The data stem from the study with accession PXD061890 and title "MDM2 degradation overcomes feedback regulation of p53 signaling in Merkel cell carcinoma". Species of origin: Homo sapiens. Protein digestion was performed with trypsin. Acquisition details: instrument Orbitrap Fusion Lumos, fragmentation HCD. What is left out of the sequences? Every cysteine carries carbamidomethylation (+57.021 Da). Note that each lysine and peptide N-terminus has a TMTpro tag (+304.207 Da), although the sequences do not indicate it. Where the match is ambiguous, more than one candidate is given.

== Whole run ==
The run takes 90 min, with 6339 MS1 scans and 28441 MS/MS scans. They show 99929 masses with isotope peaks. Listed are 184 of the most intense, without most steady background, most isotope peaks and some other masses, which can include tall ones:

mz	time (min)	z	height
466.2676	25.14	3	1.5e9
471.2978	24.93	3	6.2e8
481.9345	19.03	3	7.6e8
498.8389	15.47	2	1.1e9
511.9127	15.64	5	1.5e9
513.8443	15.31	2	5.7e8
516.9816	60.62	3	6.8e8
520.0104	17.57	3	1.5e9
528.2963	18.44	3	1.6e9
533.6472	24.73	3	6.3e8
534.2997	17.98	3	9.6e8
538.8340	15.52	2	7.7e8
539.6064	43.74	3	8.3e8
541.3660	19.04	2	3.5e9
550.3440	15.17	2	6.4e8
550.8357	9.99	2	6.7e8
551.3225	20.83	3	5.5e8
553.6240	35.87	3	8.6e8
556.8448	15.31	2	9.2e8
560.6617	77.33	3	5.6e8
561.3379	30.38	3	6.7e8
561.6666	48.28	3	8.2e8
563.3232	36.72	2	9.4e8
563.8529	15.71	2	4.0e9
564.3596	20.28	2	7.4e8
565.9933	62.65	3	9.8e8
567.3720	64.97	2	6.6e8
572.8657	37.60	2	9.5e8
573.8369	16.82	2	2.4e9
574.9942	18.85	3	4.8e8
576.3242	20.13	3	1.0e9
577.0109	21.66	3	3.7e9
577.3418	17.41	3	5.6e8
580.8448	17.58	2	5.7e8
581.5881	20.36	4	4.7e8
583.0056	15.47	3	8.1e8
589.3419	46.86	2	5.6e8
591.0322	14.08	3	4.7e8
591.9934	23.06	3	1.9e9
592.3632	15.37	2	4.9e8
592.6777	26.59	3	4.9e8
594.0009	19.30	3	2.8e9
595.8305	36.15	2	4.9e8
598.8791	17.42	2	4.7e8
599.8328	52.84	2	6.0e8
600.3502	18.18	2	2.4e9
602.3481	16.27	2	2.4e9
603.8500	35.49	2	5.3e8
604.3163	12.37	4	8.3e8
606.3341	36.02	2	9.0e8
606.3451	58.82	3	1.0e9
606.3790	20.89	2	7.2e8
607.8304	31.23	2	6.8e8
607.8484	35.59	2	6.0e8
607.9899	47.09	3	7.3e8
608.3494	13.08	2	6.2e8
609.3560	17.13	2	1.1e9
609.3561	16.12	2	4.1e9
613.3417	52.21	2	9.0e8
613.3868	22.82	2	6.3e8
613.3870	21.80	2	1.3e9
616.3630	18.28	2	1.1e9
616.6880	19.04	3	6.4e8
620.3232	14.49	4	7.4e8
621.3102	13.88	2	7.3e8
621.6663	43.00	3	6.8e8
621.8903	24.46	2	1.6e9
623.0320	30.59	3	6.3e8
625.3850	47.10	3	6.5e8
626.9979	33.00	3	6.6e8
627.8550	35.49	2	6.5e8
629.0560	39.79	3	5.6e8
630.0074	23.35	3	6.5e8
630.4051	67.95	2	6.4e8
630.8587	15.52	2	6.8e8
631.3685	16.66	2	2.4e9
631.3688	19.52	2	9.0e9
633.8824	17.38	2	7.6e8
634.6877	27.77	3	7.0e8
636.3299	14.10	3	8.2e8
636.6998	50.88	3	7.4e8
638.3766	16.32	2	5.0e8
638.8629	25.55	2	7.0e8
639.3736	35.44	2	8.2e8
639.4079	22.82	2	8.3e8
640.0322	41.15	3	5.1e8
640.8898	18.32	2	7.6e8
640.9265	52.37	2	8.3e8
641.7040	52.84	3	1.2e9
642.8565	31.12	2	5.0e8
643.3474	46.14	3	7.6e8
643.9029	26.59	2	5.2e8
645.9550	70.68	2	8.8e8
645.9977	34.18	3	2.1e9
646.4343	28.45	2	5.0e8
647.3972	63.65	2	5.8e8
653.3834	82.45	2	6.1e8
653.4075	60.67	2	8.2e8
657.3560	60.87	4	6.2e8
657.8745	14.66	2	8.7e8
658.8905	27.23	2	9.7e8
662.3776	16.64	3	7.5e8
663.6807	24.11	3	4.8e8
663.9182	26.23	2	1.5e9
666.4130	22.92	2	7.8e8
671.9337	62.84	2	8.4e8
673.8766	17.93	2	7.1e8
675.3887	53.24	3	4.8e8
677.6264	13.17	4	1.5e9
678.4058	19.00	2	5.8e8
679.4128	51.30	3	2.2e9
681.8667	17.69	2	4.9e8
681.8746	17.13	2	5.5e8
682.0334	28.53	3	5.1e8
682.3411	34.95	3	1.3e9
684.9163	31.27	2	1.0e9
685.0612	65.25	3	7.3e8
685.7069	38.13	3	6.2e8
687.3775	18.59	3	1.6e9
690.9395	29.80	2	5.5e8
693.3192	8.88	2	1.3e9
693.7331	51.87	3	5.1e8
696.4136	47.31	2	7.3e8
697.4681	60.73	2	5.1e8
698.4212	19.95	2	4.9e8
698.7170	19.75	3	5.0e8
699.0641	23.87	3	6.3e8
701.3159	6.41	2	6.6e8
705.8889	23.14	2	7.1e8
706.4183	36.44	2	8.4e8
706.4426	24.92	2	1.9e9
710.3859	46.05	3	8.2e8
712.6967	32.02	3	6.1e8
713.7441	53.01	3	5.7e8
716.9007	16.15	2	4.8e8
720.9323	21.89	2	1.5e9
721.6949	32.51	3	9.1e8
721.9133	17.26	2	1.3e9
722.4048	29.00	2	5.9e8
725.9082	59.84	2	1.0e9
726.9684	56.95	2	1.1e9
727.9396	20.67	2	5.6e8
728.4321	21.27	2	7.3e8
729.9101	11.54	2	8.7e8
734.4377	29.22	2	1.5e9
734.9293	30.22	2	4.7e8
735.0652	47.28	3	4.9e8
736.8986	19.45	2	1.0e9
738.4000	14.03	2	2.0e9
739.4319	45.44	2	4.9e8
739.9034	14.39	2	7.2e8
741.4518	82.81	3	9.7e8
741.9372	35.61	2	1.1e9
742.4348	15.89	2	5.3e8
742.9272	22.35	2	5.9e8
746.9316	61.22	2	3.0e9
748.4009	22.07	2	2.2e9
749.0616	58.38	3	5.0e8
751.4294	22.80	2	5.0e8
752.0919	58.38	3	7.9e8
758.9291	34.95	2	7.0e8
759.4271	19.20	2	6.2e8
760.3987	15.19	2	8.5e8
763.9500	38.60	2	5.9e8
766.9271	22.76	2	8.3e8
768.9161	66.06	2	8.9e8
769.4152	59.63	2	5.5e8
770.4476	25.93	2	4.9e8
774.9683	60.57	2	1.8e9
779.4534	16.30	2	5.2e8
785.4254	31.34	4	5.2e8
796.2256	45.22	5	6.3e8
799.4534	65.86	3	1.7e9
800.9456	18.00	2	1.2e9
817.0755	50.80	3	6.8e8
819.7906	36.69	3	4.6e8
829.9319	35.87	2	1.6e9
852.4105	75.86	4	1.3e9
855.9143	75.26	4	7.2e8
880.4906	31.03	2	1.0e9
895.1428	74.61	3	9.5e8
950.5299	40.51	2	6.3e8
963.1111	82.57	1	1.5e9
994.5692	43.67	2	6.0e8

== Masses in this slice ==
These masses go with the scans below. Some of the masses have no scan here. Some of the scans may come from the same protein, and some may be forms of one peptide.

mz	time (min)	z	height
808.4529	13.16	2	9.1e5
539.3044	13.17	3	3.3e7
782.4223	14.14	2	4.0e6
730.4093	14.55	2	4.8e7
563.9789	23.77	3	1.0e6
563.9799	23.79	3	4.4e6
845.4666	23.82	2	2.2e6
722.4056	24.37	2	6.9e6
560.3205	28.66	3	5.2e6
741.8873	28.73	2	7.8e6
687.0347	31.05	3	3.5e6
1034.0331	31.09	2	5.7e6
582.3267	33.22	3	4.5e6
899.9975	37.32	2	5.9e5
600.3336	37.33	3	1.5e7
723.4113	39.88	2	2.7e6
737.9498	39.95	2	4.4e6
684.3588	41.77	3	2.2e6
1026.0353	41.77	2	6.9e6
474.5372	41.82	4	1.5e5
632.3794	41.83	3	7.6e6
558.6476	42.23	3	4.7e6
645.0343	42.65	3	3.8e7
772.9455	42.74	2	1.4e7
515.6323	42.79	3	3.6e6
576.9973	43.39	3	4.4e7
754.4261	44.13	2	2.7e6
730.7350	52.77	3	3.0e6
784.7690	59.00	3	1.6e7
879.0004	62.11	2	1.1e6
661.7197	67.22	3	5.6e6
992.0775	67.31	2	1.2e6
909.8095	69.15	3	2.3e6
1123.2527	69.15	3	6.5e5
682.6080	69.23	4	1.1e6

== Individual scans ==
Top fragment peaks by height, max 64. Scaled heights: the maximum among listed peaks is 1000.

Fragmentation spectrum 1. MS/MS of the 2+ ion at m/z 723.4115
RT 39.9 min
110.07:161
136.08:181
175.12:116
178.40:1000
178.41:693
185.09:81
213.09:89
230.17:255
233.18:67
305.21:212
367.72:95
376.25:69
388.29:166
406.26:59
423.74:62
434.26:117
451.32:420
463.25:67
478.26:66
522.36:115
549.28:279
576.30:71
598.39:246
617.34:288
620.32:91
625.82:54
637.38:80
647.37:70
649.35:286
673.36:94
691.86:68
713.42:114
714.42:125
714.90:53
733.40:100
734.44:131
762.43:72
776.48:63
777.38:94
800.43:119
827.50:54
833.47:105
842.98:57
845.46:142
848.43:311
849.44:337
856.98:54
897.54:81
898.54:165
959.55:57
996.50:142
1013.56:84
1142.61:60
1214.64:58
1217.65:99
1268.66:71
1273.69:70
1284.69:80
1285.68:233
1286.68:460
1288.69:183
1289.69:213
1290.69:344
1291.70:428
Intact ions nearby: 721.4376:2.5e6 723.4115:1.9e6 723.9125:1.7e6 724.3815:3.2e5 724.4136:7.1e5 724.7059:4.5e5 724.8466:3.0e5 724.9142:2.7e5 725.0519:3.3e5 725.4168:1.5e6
Leading candidate: EDALDFK
Reliability: 99%
Protein: Cyclin-dependent kinase 13 (CDK13, Q14004)
Assignments: tag ion 305.21, a1 406.26, b1 434.26, y1 451.32, b2 549.28, y2 598.39, b3 620.32, y3 713.42, b4 733.40, b5 848.43, b5 13C 849.44, y5 897.54

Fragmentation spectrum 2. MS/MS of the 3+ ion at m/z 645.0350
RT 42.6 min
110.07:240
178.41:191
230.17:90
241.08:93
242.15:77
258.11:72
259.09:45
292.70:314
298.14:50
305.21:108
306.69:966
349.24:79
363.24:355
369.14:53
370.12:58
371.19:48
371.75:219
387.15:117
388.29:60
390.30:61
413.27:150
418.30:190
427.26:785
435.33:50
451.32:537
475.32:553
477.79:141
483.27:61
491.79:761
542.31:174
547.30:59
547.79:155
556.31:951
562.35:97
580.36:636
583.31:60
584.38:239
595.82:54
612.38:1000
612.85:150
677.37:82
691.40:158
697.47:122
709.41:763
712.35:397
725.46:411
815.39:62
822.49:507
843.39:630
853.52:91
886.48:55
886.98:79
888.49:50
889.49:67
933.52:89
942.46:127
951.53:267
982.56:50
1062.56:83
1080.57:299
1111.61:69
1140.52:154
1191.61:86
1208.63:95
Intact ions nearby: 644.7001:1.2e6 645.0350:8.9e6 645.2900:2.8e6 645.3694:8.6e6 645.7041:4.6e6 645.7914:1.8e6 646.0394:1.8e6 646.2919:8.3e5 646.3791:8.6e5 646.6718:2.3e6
Leading candidate: IGHLQEELEEK
Reliability: 99%
Protein: Golgin subfamily A member 4 (GOLGA4, Q13439)
Assignments: Imm-H 110.07, int. EE-H2O 241.08, int. LQ 242.15, int. QE 258.11, int. EE 259.09, tag ion 305.21, b3++ 306.69, b4++ 363.24, int. QEE-H2O 369.14, int. LQE 371.19, int. QEE 387.15, a1 390.30, b1 418.30, b5++ 427.26, y1 451.32, b2 475.32, b6-NH3++ 483.27, b6++ 491.79, b7-H2O++ 547.30, b7-NH3++ 547.79, b7++ 556.31, y2-H2O 562.35, y2 580.36, a3 584.38, y7-H2O++ 595.82, b3 612.38, b8++ 612.85, b9++ 677.37, y3-H2O 691.40, a4 697.47, y3 709.41, b4 725.46, y4 822.49, b5 853.52, y5-H2O 933.52, y5 951.53, b6 982.56, y6-H2O 1062.56, y6 1080.57, b7 1111.61, y7-NH3 1191.61, y7 1208.63

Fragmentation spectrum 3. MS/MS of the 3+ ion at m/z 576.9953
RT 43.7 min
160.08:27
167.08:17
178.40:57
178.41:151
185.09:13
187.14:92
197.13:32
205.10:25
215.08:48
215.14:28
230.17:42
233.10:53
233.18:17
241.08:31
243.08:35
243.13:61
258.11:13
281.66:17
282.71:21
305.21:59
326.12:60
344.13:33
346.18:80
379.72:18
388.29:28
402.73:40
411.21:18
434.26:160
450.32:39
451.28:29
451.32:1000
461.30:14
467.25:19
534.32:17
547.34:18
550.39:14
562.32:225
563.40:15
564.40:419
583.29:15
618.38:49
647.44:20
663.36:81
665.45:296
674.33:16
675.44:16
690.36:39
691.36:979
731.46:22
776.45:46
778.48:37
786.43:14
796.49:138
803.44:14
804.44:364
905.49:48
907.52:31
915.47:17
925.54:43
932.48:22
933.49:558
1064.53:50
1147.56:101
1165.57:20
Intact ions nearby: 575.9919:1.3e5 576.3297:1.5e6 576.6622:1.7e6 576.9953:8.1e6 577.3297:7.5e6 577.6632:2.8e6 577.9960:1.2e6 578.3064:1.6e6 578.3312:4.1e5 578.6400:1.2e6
Leading candidate: EQELEMTIK
Reliability: 99%
Protein: Golgin subfamily A member 4 (GOLGA4, Q13439)
Assignments: int. TI-CO 187.14, int. TI-H2O 197.13, int. MT-CO 205.10, int. MT-H2O 215.08, int. TI 215.14, int. MT 233.10, int. EL 243.13, int. QE 258.11, y2++ 282.71, tag ion 305.21, b1 434.26, y1 451.32, a2 534.32, b2 562.32, y2 564.40, y3-H2O 647.44, a3 663.36, y3 665.45, b3-NH3 674.33, b3 691.36, a4 776.45, y4-H2O 778.48, b4-H2O 786.43, y4 796.49, b4 804.44, a5 905.49, y5-H2O 907.52, b5-H2O 915.47, y5 925.54, b5 933.49, b6 1064.53, b7-H2O 1147.56, b7 1165.57

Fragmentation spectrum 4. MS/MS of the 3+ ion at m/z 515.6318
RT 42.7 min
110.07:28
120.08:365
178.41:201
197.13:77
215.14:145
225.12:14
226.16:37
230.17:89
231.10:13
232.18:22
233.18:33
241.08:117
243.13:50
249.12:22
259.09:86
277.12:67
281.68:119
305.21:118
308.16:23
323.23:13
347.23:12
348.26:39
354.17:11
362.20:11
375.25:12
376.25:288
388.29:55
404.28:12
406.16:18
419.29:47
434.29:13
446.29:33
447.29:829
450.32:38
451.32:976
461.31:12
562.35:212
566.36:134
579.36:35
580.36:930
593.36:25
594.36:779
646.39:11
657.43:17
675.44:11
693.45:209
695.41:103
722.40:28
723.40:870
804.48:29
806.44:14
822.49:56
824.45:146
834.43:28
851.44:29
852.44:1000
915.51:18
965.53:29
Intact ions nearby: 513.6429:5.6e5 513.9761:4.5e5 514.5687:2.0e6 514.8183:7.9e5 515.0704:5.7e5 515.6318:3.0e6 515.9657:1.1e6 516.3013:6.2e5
Leading candidate: AAFEELEK
Reliability: 99%
Protein: Golgin subfamily A member 4 (GOLGA4, Q13439)
Assignments: Imm-F 120.08, int. EL-CO 215.14, int. EL-H2O 225.12, y1++ 226.16, int. EE-CO 231.10, int. EE-H2O 241.08, int. EL 243.13, int. FE-CO 249.12, int. EE 259.09, int. FE 277.12, y2-H2O++ 281.68, tag ion 305.21, y3++ 347.23, a1 348.26, b1 376.25, int. FEE 406.16, a2 419.29, y1-NH3 434.29, b2 447.29, y1 451.32, y2-H2O 562.35, a3 566.36, y2 580.36, b3 594.36, y3-H2O 675.44, y3 693.45, a4 695.41, b4 723.40, y4-H2O 804.48, y4 822.49, a5 824.45, b5-H2O 834.43, b5 852.44, b6 965.53

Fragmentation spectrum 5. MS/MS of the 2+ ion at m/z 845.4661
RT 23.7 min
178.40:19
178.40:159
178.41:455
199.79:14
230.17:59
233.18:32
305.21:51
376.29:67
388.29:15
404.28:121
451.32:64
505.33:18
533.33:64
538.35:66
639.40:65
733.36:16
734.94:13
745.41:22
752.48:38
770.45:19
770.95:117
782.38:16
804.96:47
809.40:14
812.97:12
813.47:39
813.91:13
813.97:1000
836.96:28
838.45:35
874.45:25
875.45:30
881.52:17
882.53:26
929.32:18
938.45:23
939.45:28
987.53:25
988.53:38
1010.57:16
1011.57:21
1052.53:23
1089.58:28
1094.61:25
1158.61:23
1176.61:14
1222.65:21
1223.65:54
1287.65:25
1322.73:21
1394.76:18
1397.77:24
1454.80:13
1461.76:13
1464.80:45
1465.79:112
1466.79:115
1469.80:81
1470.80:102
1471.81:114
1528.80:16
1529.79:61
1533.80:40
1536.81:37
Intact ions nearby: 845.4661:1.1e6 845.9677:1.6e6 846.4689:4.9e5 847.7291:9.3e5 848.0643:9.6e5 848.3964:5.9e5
Leading candidate: VEM(ox)EELTSK
Reliability: 99%
Protein: Golgin subfamily A member 4 (GOLGA4, Q13439)
Assignments: tag ion 305.21, a1 376.29, b1 404.28, y1 451.32, a2 505.33, b2 533.33, y2 538.35, y3 639.40, b4-CH4SO 745.41, y4 752.48, b4 809.40, parent-CH4SO++ 813.47, b5-CH4SO 874.45, y5 881.52, b5 938.45, b6-CH4SO 987.53, y6 1010.57, y6 13C 1011.57, y8-CH4SO 1222.65

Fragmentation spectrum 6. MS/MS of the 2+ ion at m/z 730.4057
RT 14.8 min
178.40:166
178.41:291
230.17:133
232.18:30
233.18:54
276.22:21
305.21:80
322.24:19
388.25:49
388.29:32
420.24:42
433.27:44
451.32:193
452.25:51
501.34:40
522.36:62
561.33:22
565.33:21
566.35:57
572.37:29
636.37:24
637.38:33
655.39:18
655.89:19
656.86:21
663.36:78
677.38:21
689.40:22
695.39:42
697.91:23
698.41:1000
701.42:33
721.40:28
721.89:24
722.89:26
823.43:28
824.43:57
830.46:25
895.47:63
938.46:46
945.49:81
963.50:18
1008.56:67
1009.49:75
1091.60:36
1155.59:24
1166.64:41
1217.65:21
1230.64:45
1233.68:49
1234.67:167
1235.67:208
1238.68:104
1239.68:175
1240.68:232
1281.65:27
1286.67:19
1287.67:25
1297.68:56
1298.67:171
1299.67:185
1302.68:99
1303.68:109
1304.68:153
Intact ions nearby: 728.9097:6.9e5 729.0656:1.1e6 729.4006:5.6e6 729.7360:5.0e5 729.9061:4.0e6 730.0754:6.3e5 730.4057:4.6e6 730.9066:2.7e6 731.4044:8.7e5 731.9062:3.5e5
Leading candidate: M(ox)LAEEDK
Reliability: 90%
Protein: Golgin subfamily A member 4 (GOLGA4, Q13439)
Assignments: tag ion 305.21, y1 451.32, b1 452.25, b2-CH4SO 501.34, b2 565.33, y2 566.35, b3-CH4SO 572.37, b3 636.37, y3-H2O 677.38, y3 695.39, parent-CH4SO++ 698.41, b4-CH4SO 701.42, parent-H2O++ 721.40, parent-NH3++ 721.89, y4 824.43, b5-CH4SO 830.46, y5 895.47, b6-CH4SO 945.49, y6 1008.56, b6 1009.49

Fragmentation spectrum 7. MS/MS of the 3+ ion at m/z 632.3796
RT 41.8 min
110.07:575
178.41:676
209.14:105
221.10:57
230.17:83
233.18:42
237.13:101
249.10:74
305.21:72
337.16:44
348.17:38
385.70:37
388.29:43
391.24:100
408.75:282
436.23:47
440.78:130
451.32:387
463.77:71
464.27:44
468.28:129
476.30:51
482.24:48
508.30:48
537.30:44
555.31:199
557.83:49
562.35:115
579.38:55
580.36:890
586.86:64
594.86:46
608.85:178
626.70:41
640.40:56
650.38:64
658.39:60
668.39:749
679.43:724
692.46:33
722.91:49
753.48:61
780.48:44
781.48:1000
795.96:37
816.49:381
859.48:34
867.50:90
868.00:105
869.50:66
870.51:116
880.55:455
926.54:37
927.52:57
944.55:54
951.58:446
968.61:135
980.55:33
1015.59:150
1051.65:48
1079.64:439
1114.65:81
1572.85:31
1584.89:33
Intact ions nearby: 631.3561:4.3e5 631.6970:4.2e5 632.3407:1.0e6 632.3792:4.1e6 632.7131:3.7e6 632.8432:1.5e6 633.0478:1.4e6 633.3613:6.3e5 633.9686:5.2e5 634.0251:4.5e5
Leading candidate: YSLIVAQHVEK
Reliability: 99%
Protein: Golgin subfamily A member 4 (GOLGA4, Q13439)
Assignments: Imm-H 110.07, int. HV-CO 209.14, int. HV 237.13, tag ion 305.21, int. AQH 337.16, y4++ 408.75, int. VAQH 436.23, y1 451.32, y5-H2O++ 463.77, y5-NH3++ 464.27, b1 468.28, y6++ 508.30, b2-H2O 537.30, b2 555.31, y7++ 557.83, y2-H2O 562.35, y2 580.36, b8++ 608.85, parent-NH3+++ 626.70, a3 640.40, b3-H2O 650.38, b9++ 658.39, b3 668.39, y3 679.43, b10++ 722.91, a4 753.48, b4 781.48, y4 816.49, b5 880.55, y5-H2O 926.54, y5-NH3 927.52, y5 944.55, b6 951.58, y6 1015.59, a7 1051.65, b7 1079.64, y7 1114.65

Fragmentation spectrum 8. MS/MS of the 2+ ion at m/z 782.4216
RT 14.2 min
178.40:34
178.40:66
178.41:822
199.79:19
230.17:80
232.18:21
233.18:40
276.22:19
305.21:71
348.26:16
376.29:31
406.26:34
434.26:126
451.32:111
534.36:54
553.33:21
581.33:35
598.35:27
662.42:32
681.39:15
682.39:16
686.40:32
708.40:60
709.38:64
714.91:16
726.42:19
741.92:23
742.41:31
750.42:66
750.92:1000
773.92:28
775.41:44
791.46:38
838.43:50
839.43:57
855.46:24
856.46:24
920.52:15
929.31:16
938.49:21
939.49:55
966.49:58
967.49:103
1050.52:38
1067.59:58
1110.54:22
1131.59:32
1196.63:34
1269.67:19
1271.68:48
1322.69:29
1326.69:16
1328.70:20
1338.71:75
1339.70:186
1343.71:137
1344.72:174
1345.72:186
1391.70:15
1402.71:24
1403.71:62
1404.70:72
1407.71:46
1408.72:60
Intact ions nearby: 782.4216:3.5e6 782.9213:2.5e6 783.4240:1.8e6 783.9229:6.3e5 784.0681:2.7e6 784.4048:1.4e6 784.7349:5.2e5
Leading candidate: EFQEQM(ox)K
Reliability: 90%
Protein: Golgin subfamily A member 4 (GOLGA4, Q13439)
Assignments: tag ion 305.21, a1 406.26, b1 434.26, y1 451.32, y2-CH4SO 534.36, a2 553.33, b2 581.33, y2 598.35, y3-CH4SO 662.42, a3 681.39, b3 709.38, y3 726.42, parent-CH4SO++ 750.42, y4-CH4SO 791.46, b4 838.43, y4 855.46, y4 13C 856.46, a5 938.49, b5 966.49

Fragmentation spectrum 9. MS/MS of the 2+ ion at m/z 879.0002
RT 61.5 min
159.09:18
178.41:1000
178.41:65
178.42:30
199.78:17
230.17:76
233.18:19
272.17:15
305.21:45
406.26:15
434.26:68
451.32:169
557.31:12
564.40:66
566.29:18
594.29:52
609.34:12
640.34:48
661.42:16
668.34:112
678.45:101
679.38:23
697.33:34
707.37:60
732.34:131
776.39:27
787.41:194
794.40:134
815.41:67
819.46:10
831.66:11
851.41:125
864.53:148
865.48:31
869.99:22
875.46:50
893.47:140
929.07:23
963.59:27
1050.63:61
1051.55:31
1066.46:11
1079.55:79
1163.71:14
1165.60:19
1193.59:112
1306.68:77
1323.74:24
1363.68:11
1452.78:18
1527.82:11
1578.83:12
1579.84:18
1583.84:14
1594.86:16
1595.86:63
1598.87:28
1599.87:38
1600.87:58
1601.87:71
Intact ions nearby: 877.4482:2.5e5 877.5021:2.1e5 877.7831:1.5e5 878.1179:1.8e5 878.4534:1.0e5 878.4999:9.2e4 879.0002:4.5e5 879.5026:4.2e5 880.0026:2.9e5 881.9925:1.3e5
Leading candidate: ECLSVWNIK
Reliability: 99%
Protein: Nucleolar protein 11 (NOL11, Q9H8H0)
Assignments: Imm-W 159.09, tag ion 305.21, a1 406.26, b1 434.26, y1 451.32, y2 564.40, a2 566.29, b2 594.29, y3-NH3 661.42, y3 678.45, a3 679.38, b3 707.37, b4-H2O 776.39, b4 794.40, y4 864.53, a5 865.48, parent-H2O++ 869.99, b5-H2O 875.46, b5 893.47, y5 963.59, y6 1050.63, a6 1051.55, b6 1079.55, y7 1163.71, a7 1165.60, b7 1193.59, b8 1306.68, y8 1323.74

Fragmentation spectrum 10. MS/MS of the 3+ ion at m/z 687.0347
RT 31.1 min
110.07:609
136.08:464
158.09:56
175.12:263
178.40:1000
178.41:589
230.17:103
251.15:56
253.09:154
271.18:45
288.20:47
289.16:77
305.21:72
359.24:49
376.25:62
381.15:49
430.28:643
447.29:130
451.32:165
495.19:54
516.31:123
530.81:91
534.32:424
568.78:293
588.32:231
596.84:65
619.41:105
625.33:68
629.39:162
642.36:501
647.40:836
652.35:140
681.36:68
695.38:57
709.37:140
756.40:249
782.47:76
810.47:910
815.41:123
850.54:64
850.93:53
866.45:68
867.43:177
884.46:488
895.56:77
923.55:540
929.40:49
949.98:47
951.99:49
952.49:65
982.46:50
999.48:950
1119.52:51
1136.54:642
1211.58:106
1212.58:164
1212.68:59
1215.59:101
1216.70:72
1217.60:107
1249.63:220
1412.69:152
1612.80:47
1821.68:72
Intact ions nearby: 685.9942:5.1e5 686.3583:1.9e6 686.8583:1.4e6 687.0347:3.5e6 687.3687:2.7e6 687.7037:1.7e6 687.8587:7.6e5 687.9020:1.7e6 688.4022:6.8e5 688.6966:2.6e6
Leading candidate: AASIYLHDQNPDAALR
Reliability: 99%
Protein: Coatomer subunit epsilon (COPE, O14579)
Assignments: Imm-H 110.07, Imm-Y 136.08, y1-NH3 158.09, y1 175.12, int. LH 251.15, int. HD 253.09, y2-NH3 271.18, y2 288.20, tag ion 305.21, y3 359.24, b1 376.25, int. HDQ 381.15, y4 430.28, b2 447.29, int. HDQN 495.19, b3-H2O 516.31, b7++ 530.81, b3 534.32, y10++ 568.78, b8++ 588.32, a4 619.41, b4-H2O 629.39, y6 642.36, b4 647.40, b9++ 652.35, parent-NH3+++ 681.36, b10++ 709.37, y7 756.40, a5 782.47, b5 810.47, b12++ 815.41, b13++ 850.93, y8-H2O 866.45, y8-NH3 867.43, y8 884.46, a6 895.56, b6 923.55, y9-NH3 982.46, y9 999.48, y10-NH3 1119.52, y10 1136.54, y11 1249.63, y12 1412.69, y14 1612.80

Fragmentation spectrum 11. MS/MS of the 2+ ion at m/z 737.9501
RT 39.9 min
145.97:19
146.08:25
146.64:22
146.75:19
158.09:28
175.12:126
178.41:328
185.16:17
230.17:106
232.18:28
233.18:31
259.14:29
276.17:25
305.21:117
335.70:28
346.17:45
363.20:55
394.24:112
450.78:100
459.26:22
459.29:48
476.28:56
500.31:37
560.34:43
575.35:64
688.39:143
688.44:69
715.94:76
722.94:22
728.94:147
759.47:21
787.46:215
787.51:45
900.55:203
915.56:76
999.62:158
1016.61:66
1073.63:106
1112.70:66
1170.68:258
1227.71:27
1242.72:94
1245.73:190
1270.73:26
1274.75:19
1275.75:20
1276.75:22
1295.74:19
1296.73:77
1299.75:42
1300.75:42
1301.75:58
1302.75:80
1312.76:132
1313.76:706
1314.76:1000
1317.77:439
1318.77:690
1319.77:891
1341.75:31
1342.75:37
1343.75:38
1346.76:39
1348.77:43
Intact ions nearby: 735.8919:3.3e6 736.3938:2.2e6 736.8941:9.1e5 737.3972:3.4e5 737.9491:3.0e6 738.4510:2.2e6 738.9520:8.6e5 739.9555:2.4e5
Leading candidate: PGTQVIVLSTR
Reliability: 99%
Protein: Sec1 family domain-containing protein 2 (SCFD2, Q8WU76)
Assignments: y1-NH3 158.09, y1 175.12, y2-NH3 259.14, y2 276.17, tag ion 305.21, y3-NH3 346.17, y3 363.20, y4-NH3 459.26, b2 459.29, y4 476.28, b3 560.34, y5 575.35, b4 688.39, y6 688.44, parent-H2O++ 728.94, a5 759.47, b5 787.46, y7 787.51, b6 900.55, y8 915.56, b7 999.62, y9 1016.61, y10 1073.63, b8 1112.70

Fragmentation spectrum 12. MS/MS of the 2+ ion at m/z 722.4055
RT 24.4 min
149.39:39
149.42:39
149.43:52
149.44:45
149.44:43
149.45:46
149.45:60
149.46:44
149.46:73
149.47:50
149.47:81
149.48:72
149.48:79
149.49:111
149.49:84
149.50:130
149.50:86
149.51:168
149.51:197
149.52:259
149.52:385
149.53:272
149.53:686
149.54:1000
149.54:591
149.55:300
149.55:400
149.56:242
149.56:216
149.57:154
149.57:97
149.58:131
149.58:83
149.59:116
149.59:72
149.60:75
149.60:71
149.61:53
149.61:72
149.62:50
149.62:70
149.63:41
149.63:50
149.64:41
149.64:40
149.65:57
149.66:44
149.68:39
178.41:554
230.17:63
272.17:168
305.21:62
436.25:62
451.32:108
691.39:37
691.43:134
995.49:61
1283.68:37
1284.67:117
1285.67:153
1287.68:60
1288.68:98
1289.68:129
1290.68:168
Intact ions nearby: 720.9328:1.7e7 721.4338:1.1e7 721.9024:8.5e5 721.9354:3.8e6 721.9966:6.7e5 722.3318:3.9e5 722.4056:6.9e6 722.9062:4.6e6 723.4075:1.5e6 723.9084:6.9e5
Leading candidate: MLAEEDK
Reliability: 80%
Protein: Golgin subfamily A member 4 (GOLGA4, Q13439), if the peptide is right
Assignments: tag ion 305.21, b1 436.25, y1 451.32

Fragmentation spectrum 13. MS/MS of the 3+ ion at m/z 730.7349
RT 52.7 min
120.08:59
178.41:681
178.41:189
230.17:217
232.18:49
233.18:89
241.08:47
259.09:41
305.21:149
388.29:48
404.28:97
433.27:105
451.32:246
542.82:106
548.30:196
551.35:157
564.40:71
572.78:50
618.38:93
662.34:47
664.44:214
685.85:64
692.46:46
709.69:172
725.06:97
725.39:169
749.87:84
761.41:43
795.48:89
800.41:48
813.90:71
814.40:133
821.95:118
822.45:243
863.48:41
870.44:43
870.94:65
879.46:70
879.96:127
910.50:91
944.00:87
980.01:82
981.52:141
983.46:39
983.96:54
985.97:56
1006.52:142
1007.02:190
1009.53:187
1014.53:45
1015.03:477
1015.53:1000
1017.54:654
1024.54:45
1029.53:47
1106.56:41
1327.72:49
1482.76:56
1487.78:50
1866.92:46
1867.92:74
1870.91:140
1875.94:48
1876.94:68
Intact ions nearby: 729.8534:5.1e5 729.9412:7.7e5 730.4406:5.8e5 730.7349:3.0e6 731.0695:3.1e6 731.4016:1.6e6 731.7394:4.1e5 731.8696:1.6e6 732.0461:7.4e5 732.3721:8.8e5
Leading candidate: QDTTLNELQEQLK and a sodium ion in place of a proton (+21.982 Da), position not fixed by the fragments
Reliability: 40%
Protein: Golgin subfamily A member 4 (GOLGA4, Q13439), if the peptide is right
Assignments: tag ion 305.21, b1 433.27, y1 451.32, y6++ 542.82, b2 548.30, y2 564.40, y3 692.46, parent-NH3+++ 725.06, parent-NH3+++ 13C 725.39, y11++ 821.95, b5 863.48, y12-NH3++ 870.94, b7 1106.56, y8 1327.72

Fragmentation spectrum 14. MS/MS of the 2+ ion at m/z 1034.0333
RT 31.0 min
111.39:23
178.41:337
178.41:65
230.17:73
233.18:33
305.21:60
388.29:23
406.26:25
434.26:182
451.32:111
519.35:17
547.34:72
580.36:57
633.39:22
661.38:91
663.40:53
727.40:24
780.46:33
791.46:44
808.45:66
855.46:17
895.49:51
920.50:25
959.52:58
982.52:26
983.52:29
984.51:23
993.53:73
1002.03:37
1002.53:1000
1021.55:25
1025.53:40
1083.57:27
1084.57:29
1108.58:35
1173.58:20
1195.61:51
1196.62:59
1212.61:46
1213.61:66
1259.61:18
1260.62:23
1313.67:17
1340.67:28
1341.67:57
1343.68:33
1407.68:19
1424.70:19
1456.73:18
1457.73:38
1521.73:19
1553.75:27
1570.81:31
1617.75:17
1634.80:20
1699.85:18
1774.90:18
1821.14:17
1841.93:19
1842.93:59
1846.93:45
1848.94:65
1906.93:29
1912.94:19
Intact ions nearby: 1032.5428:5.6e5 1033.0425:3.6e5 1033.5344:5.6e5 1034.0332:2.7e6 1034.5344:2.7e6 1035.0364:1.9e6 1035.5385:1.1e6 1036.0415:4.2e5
Leading candidate: ELNFSSTEQM(ox)EK
Reliability: 99%
Protein: Retinal rod rhodopsin-sensitive cGMP 3',5'-cyclic phosphodiesterase subunit delta (PDE6D, O43924)
Assignments: tag ion 305.21, a1 406.26, b1 434.26, y1 451.32, a2 519.35, b2 547.34, y2 580.36, a3 633.39, b3 661.38, y3-CH4SO 663.40, y3 727.40, a4 780.46, y4-CH4SO 791.46, b4 808.45, y4 855.46, b5 895.49, y5-CH4SO 920.50, b6 982.52, b6 13C 983.52, parent-CH4SO++ 1002.03, y6-CH4SO 1021.55, parent-NH3++ 1025.53, b7 1083.57, b7 13C 1084.57, y7-CH4SO 1108.58, y8-CH4SO 1195.61, y8-CH4SO 13C 1196.62, b8 1212.61, b8 13C 1213.61, y8 1259.61, y8 13C 1260.62, b9 1340.67, y10-CH4SO 1456.73

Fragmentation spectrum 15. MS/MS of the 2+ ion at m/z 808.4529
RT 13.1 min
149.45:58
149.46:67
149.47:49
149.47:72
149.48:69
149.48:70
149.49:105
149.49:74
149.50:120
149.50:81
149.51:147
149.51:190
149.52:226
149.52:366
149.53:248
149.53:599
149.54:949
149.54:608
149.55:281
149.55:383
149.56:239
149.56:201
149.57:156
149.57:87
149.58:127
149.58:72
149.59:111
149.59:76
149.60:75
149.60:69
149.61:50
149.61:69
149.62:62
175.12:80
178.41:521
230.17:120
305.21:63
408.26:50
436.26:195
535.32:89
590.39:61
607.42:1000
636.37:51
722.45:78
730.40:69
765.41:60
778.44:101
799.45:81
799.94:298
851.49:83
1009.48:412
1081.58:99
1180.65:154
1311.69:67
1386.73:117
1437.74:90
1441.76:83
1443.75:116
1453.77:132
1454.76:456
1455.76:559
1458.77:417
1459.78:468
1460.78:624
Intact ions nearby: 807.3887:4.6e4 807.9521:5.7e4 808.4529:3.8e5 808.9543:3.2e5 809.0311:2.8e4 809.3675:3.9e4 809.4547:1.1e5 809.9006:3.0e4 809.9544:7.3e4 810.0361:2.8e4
Compared with scan 6, this peptide measures about 156.09 Da heavier. Shared peaks include that scan's b3 and b6. Shifted by that mass: scan 6's y1 to 607.42 (y2 here), y2 to 722.45 (y3 here), y3 to 851.49 (y4 here).
Leading candidate: M(ox)LAEEDKR
Reliability: 99%
Protein: Golgin subfamily A member 4 (GOLGA4, Q13439)
Assignments: y1 175.12, tag ion 305.21, y2-NH3 590.39, y2 607.42, b3 636.37, y3 722.45, b4 765.41, parent-H2O++ 799.45, parent-NH3++ 799.94, y4 851.49, b6 1009.48

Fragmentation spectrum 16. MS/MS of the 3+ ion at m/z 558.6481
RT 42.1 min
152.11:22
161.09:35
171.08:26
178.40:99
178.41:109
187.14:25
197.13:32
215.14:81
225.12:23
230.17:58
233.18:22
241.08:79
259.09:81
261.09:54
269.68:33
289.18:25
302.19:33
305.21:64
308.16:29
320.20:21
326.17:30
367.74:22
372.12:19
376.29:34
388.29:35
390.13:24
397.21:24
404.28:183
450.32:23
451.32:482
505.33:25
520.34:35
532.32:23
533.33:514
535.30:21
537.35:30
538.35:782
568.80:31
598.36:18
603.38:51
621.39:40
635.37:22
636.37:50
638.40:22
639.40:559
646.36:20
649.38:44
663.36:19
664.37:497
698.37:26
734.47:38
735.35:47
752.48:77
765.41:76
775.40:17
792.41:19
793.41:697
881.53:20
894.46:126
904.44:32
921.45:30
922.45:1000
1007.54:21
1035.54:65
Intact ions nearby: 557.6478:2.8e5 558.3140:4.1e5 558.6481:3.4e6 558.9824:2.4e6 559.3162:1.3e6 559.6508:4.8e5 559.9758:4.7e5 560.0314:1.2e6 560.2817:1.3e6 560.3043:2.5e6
Compared with scan 5, the neutral mass is about 16.00 Da lighter. Shared peaks include scan 5's b1, b2, y1, y2, y3, y4 and y5. Moved by the same mass: that scan's b4 to 793.41, b5 to 922.45.
Leading candidate: VEMEELTSK
Reliability: 99%
Protein: Golgin subfamily A member 4 (GOLGA4, Q13439)
Assignments: int. LT-CO 187.14, int. LT-H2O 197.13, int. LT 215.14, int. EE-H2O 241.08, int. EE 259.09, int. EM 261.09, y2++ 269.68, tag ion 305.21, y3++ 320.20, y4-H2O++ 367.74, int. EME-H2O 372.12, a1 376.29, int. EME 390.13, b1 404.28, y1 451.32, a2 505.33, y2-H2O 520.34, b2 533.33, y2 538.35, y3-H2O 621.39, a3 636.37, y3 639.40, b3-H2O 646.36, b3 664.37, y4-H2O 734.47, y4 752.48, a4 765.41, b4-H2O 775.40, b4 793.41, y5 881.53, a5 894.46, b5-H2O 904.44, b5 922.45, a6 1007.54, b6 1035.54

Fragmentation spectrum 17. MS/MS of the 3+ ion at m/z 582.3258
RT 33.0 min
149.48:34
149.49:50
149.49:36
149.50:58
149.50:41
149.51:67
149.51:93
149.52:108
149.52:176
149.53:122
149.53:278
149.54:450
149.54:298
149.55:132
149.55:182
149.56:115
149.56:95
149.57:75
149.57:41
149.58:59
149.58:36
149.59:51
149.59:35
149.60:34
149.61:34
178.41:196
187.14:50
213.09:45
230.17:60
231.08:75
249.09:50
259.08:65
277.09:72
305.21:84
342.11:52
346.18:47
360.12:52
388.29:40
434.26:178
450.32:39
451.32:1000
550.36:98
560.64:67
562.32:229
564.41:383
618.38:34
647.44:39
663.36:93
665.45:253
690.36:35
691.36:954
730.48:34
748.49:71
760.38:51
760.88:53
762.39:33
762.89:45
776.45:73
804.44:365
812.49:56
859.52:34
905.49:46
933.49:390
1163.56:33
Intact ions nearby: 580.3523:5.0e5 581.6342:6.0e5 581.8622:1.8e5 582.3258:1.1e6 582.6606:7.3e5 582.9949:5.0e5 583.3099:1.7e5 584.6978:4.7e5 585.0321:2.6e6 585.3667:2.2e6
Relative to scan 3, the neutral mass is about 15.99 Da heavier. Recurring here: that scan's b1, b2, b3, b4, b5, y1, y2 and y3. Moved by the same mass: that scan's y4 to 812.49.
Leading candidate: EQELEM(ox)TIK
Reliability: 99%
Protein: Golgin subfamily A member 4 (GOLGA4, Q13439)
Assignments: int. M(ox)T-H2O 231.08, int. M(ox)T 249.09, int. EM(ox)-H2O 259.08, int. EM(ox) 277.09, tag ion 305.21, b1 434.26, y1 451.32, b2 562.32, y2 564.41, y3-H2O 647.44, a3 663.36, y3 665.45, b3 691.36, y4-CH4SO 748.49, a4 776.45, b4 804.44, y4 812.49, a5 905.49, b5 933.49, b7-H2O 1163.56

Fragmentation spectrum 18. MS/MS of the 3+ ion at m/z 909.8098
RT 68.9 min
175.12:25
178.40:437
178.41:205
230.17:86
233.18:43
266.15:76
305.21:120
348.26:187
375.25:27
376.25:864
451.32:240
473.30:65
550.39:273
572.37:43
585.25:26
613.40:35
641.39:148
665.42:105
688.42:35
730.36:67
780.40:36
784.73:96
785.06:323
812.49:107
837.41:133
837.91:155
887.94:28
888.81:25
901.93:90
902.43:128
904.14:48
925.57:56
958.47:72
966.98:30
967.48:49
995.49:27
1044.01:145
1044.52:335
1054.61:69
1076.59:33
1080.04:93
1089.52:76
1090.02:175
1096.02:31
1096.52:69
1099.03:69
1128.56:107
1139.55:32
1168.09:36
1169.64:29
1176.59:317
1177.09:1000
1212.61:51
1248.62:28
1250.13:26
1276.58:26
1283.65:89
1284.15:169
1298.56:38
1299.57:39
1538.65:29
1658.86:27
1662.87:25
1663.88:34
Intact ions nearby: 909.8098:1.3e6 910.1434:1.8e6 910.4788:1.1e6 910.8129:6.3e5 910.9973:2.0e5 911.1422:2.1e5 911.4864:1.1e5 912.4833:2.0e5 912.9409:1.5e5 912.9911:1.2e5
Leading candidate: APPAPGPASGGSGEVDELFDVK, carrying a sodium ion in place of a proton (+21.982 Da) at an undetermined site
Reliability: 90%
Protein: Coatomer subunit epsilon (COPE, O14579)
Assignments: int. PPA 266.15, tag ion 305.21, a1 348.26, b1 376.25, y1 451.32, b2 473.30, y2 550.39, a4 613.40, b4 641.39, y3 665.42, y10-NH3++ 730.36, y21+++ 784.73, y4 812.49, parent-NH3+++ 904.14, y5 925.57, y16-NH3++ 958.47, y16++ 966.98, y16++ 13C 967.48, y17++ 995.49, y18++ 1044.01, y18++ 13C 1044.52, y6 1054.61, y7 1169.64, y21++ 1176.59

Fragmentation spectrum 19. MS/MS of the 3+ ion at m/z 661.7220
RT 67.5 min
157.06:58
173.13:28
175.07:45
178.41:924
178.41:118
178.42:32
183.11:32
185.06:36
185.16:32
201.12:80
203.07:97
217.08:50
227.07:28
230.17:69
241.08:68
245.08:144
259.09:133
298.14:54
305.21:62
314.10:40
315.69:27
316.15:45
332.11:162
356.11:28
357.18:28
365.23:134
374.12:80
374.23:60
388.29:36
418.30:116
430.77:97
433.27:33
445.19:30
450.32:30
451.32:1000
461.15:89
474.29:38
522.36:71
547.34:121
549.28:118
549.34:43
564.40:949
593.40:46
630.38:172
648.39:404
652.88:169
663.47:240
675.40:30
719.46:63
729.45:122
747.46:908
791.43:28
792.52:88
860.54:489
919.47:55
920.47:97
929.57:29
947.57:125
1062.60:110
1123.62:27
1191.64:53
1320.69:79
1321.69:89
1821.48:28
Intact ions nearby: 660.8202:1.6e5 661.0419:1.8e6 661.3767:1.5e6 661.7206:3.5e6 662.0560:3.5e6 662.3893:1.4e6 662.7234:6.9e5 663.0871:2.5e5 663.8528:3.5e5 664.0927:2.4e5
Leading candidate: IETVISDEEVIK
Reliability: 99%
Protein: Nucleolar protein 11 (NOL11, Q9H8H0)
Assignments: int. TV-CO 173.13, int. SD-CO 175.07, int. TV-H2O 183.11, int. SD-H2O 185.06, int. TV 201.12, int. SD 203.07, int. DE-CO 217.08, int. DE-H2O 227.07, int. EE-H2O 241.08, int. DE 245.08, int. EE 259.09, int. ISD-H2O 298.14, tag ion 305.21, int. SDE-H2O 314.10, int. ISD 316.15, int. SDE 332.11, int. DEE-H2O 356.11, int. DEE 374.12, b1 418.30, int. ISDE 445.19, y1 451.32, int. SDEE 461.15, b2 547.34, y2 564.40, b3-H2O 630.38, b3 648.39, y3 663.47, a4 719.46, b4-H2O 729.45, b4 747.46, y4 792.52, b5 860.54, b6-H2O 929.57, b6 947.57, b7 1062.60, y7 1123.62, b8 1191.64, b9 1320.69, b9 13C 1321.69

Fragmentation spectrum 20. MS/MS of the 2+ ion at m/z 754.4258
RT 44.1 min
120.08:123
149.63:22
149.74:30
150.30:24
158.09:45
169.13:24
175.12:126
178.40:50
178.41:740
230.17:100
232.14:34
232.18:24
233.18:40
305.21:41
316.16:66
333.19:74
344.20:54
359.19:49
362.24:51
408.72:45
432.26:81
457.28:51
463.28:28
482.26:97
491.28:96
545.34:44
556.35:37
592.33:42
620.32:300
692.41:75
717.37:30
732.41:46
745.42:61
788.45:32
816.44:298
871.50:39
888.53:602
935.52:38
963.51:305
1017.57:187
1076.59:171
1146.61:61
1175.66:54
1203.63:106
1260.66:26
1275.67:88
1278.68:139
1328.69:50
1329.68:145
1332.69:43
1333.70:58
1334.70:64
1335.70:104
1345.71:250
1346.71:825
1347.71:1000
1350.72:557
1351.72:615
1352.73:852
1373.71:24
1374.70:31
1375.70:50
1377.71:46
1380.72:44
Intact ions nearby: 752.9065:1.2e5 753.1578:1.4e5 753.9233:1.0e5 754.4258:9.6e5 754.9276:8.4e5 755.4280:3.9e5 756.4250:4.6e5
Leading candidate: GEEPVFIVTGR
Reliability: 99%
Protein: RNA-binding protein MEX3D (MEX3D, Q86XN8)
Assignments: Imm-F 120.08, y1-NH3 158.09, y1 175.12, y2 232.14, tag ion 305.21, y3-NH3 316.16, y3 333.19, int. PVF 344.20, b1 362.24, y4 432.26, int. PVFI 457.28, a2 463.28, b2 491.28, y5 545.34, int. PVFIV 556.35, a3 592.33, b3 620.32, y6 692.41, b4 717.37, parent-H2O++ 745.42, a5 788.45, b5 816.44, y8-NH3 871.50, y8 888.53, a6 935.52, b6 963.51, y9 1017.57, b7 1076.59, y10 1146.61, b8 1175.66

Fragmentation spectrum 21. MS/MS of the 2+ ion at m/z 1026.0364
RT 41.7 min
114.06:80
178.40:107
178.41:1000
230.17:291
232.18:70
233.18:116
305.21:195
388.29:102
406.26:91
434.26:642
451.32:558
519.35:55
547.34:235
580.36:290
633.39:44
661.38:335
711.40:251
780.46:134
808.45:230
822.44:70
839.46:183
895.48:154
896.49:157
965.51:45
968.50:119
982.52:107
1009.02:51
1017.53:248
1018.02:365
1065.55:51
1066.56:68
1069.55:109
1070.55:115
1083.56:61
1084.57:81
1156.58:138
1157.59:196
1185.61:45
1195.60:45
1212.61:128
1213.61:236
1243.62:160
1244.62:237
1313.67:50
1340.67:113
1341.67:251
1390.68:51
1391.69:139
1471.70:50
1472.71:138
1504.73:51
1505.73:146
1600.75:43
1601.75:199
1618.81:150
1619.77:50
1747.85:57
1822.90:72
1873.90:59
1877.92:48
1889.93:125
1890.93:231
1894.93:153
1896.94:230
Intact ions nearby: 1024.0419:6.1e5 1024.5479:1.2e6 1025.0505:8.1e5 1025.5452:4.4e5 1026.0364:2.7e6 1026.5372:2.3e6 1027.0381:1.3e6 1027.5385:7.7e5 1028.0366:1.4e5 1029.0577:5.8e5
Compared with scan 14, the neutral mass is about 15.99 Da lighter. Recurring here: scan 14's b4, b5, b6, b7, b8, b9, y1 and y2. Moved by the same mass: that scan's y3 to 711.40, y4 to 839.46, y8 to 1243.62.
Leading candidate: ELNFSSTEQMEK
Reliability: 99%
Protein: Retinal rod rhodopsin-sensitive cGMP 3',5'-cyclic phosphodiesterase subunit delta (PDE6D, O43924)
Assignments: tag ion 305.21, a1 406.26, b1 434.26, y1 451.32, a2 519.35, b2 547.34, y2 580.36, a3 633.39, b3 661.38, y3 711.40, a4 780.46, b4 808.45, y4-NH3 822.44, y4 839.46, b5 895.48, b5 13C 896.49, y5 968.50, b6 982.52, b7-H2O 1065.55, b7-H2O 13C 1066.56, y6 1069.55, y6 13C 1070.55, b7 1083.56, b7 13C 1084.57, y7 1156.58, y7 13C 1157.59, b8 1212.61, y8 1243.62, y8 13C 1244.62, b9 1340.67, y9 1390.68, b10 1471.70, y10 1504.73, b11 1600.75

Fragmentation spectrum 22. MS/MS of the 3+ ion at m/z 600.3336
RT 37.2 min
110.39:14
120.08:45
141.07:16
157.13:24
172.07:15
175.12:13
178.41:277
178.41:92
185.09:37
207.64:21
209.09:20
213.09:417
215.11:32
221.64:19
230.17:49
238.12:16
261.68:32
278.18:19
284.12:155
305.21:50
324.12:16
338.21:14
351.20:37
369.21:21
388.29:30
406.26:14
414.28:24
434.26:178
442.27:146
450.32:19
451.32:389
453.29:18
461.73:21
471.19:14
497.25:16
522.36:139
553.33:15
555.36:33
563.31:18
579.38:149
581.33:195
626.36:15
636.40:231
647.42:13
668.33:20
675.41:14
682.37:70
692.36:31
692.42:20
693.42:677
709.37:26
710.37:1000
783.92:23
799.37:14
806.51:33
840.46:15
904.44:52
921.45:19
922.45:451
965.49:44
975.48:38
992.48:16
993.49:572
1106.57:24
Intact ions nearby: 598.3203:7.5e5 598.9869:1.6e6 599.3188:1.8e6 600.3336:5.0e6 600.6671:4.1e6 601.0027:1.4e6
Leading candidate: EFEPDAIGGGAK
Reliability: 99%
Protein: Sec1 family domain-containing protein 2 (SCFD2, Q8WU76)
Assignments: Imm-F 120.08, int. GGG 172.07, int. PD-CO 185.09, int. PD 213.09, y2++ 261.68, int. PDA 284.12, tag ion 305.21, a1 406.26, b1 434.26, y1 451.32, y2 522.36, a2 553.33, b2-H2O 563.31, y3 579.38, b2 581.33, y4 636.40, a3 682.37, b3-H2O 692.36, y5 693.42, b3 710.37, y6 806.51, b5-H2O 904.44, b5 922.45, a6 965.49, b6-H2O 975.48, b6 993.49, b7 1106.57

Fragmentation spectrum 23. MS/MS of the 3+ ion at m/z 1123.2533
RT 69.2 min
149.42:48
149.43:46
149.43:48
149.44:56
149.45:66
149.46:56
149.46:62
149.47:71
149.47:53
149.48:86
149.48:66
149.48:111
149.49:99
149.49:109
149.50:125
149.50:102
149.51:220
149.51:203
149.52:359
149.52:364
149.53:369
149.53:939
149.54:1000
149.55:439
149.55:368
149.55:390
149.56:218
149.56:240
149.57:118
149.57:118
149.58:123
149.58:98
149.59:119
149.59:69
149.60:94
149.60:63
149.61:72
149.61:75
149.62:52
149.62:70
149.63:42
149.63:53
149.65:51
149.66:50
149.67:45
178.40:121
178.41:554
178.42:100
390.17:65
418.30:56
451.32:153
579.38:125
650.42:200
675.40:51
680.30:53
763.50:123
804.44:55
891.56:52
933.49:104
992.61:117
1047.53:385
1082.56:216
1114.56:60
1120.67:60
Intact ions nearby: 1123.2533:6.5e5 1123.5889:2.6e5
Leading candidate: LEQEENPGNDNVTIM(ox)ELQTQLAQK selected as M+1
Reliability: 70%
Other candidates: LEQEENP(ox)GNDNVTIMELQTQLAQK selected as M+1, probability 20%
Protein: Golgin subfamily A member 4 (GOLGA4, Q13439)
Assignments, taking the likeliest candidate: b1 418.30, y1 451.32, y2 579.38, y3 650.42, b3 675.40, y4 763.50, b4 804.44, y5 891.56, b5 933.49, y6 992.61, b6 1047.53, y7 1120.67

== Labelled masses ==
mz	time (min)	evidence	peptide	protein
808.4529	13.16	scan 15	M(ox)LAEEDKR	GOLGA4
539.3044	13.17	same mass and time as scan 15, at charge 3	M(ox)LAEEDKR	GOLGA4
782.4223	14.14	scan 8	EFQEQM(ox)K	GOLGA4
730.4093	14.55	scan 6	M(ox)LAEEDK	GOLGA4
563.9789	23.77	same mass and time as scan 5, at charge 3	VEM(ox)EELTSK	GOLGA4
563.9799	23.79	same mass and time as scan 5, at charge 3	VEM(ox)EELTSK	GOLGA4
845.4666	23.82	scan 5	VEM(ox)EELTSK	GOLGA4
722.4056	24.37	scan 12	MLAEEDK (uncertain)	GOLGA4, if the peptide is right
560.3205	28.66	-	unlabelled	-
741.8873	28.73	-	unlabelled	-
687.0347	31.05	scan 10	AASIYLHDQNPDAALR	COPE
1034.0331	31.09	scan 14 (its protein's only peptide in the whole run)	ELNFSSTEQM(ox)EK	PDE6D (rests on one peptide)
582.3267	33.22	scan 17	EQELEM(ox)TIK	GOLGA4
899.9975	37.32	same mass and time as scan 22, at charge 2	EFEPDAIGGGAK	SCFD2
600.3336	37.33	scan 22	EFEPDAIGGGAK	SCFD2
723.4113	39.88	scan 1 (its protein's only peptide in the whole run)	EDALDFK	CDK13 (rests on one peptide)
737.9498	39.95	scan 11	PGTQVIVLSTR	SCFD2
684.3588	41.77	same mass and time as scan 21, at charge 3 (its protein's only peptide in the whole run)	ELNFSSTEQMEK	PDE6D (rests on one peptide)
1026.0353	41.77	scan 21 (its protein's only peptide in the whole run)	ELNFSSTEQMEK	PDE6D (rests on one peptide)
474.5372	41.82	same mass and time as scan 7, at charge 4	YSLIVAQHVEK	GOLGA4
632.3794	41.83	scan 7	YSLIVAQHVEK	GOLGA4
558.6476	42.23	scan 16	VEMEELTSK	GOLGA4
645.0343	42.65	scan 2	IGHLQEELEEK	GOLGA4
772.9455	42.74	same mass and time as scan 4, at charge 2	AAFEELEK	GOLGA4
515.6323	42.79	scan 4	AAFEELEK	GOLGA4
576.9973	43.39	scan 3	EQELEMTIK	GOLGA4
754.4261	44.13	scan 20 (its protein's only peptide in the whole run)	GEEPVFIVTGR	MEX3D (rests on one peptide)
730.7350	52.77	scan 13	QDTTLNELQEQLK plus a sodium ion in place of a proton (+21.982 Da), site not determined (only a guess)	GOLGA4, if the peptide is right
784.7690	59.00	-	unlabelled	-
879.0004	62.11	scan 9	ECLSVWNIK	NOL11
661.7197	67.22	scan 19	IETVISDEEVIK	NOL11
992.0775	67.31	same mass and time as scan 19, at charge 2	IETVISDEEVIK	NOL11
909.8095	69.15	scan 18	APPAPGPASGGSGEVDELFDVK with a sodium ion in place of a proton (+21.982 Da); the site is not settled	COPE
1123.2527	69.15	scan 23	LEQEENPGNDNVTIM(ox)ELQTQLAQK selected as M+1 (site uncertain)	GOLGA4
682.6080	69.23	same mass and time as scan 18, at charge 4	APPAPGPASGGSGEVDELFDVK, carrying a sodium ion in place of a proton (+21.982 Da) at an undetermined site	COPE

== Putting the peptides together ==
- Scans 2, 3, 4, 5, 6, 7, 8, 15, 16, 17 and 23: 9 peptides of Golgin subfamily A member 4 (GOLGA4, Q13439). These scans cover residues 411-418, 506-512, 1162-1169, 1794-1804, 1808-1818, 1872-1880, 2009-2017 and 2092-2115 of its 2230 residues. Scans 12 and 13 may belong here too.
- Scans 9 and 19: 2 peptides of Nucleolar protein 11 (NOL11, Q9H8H0). These scans cover residues 143-154 and 285-293 of its 719 residues.
- Scans 10 and 18: 2 peptides of Coatomer subunit epsilon (COPE, O14579). These scans cover residues 2-23 and 123-138 of its 308 residues.
- Scans 11 and 22: 2 peptides of Sec1 family domain-containing protein 2 (SCFD2, Q8WU76). These scans cover residues 58-69 and 651-661 of its 684 residues.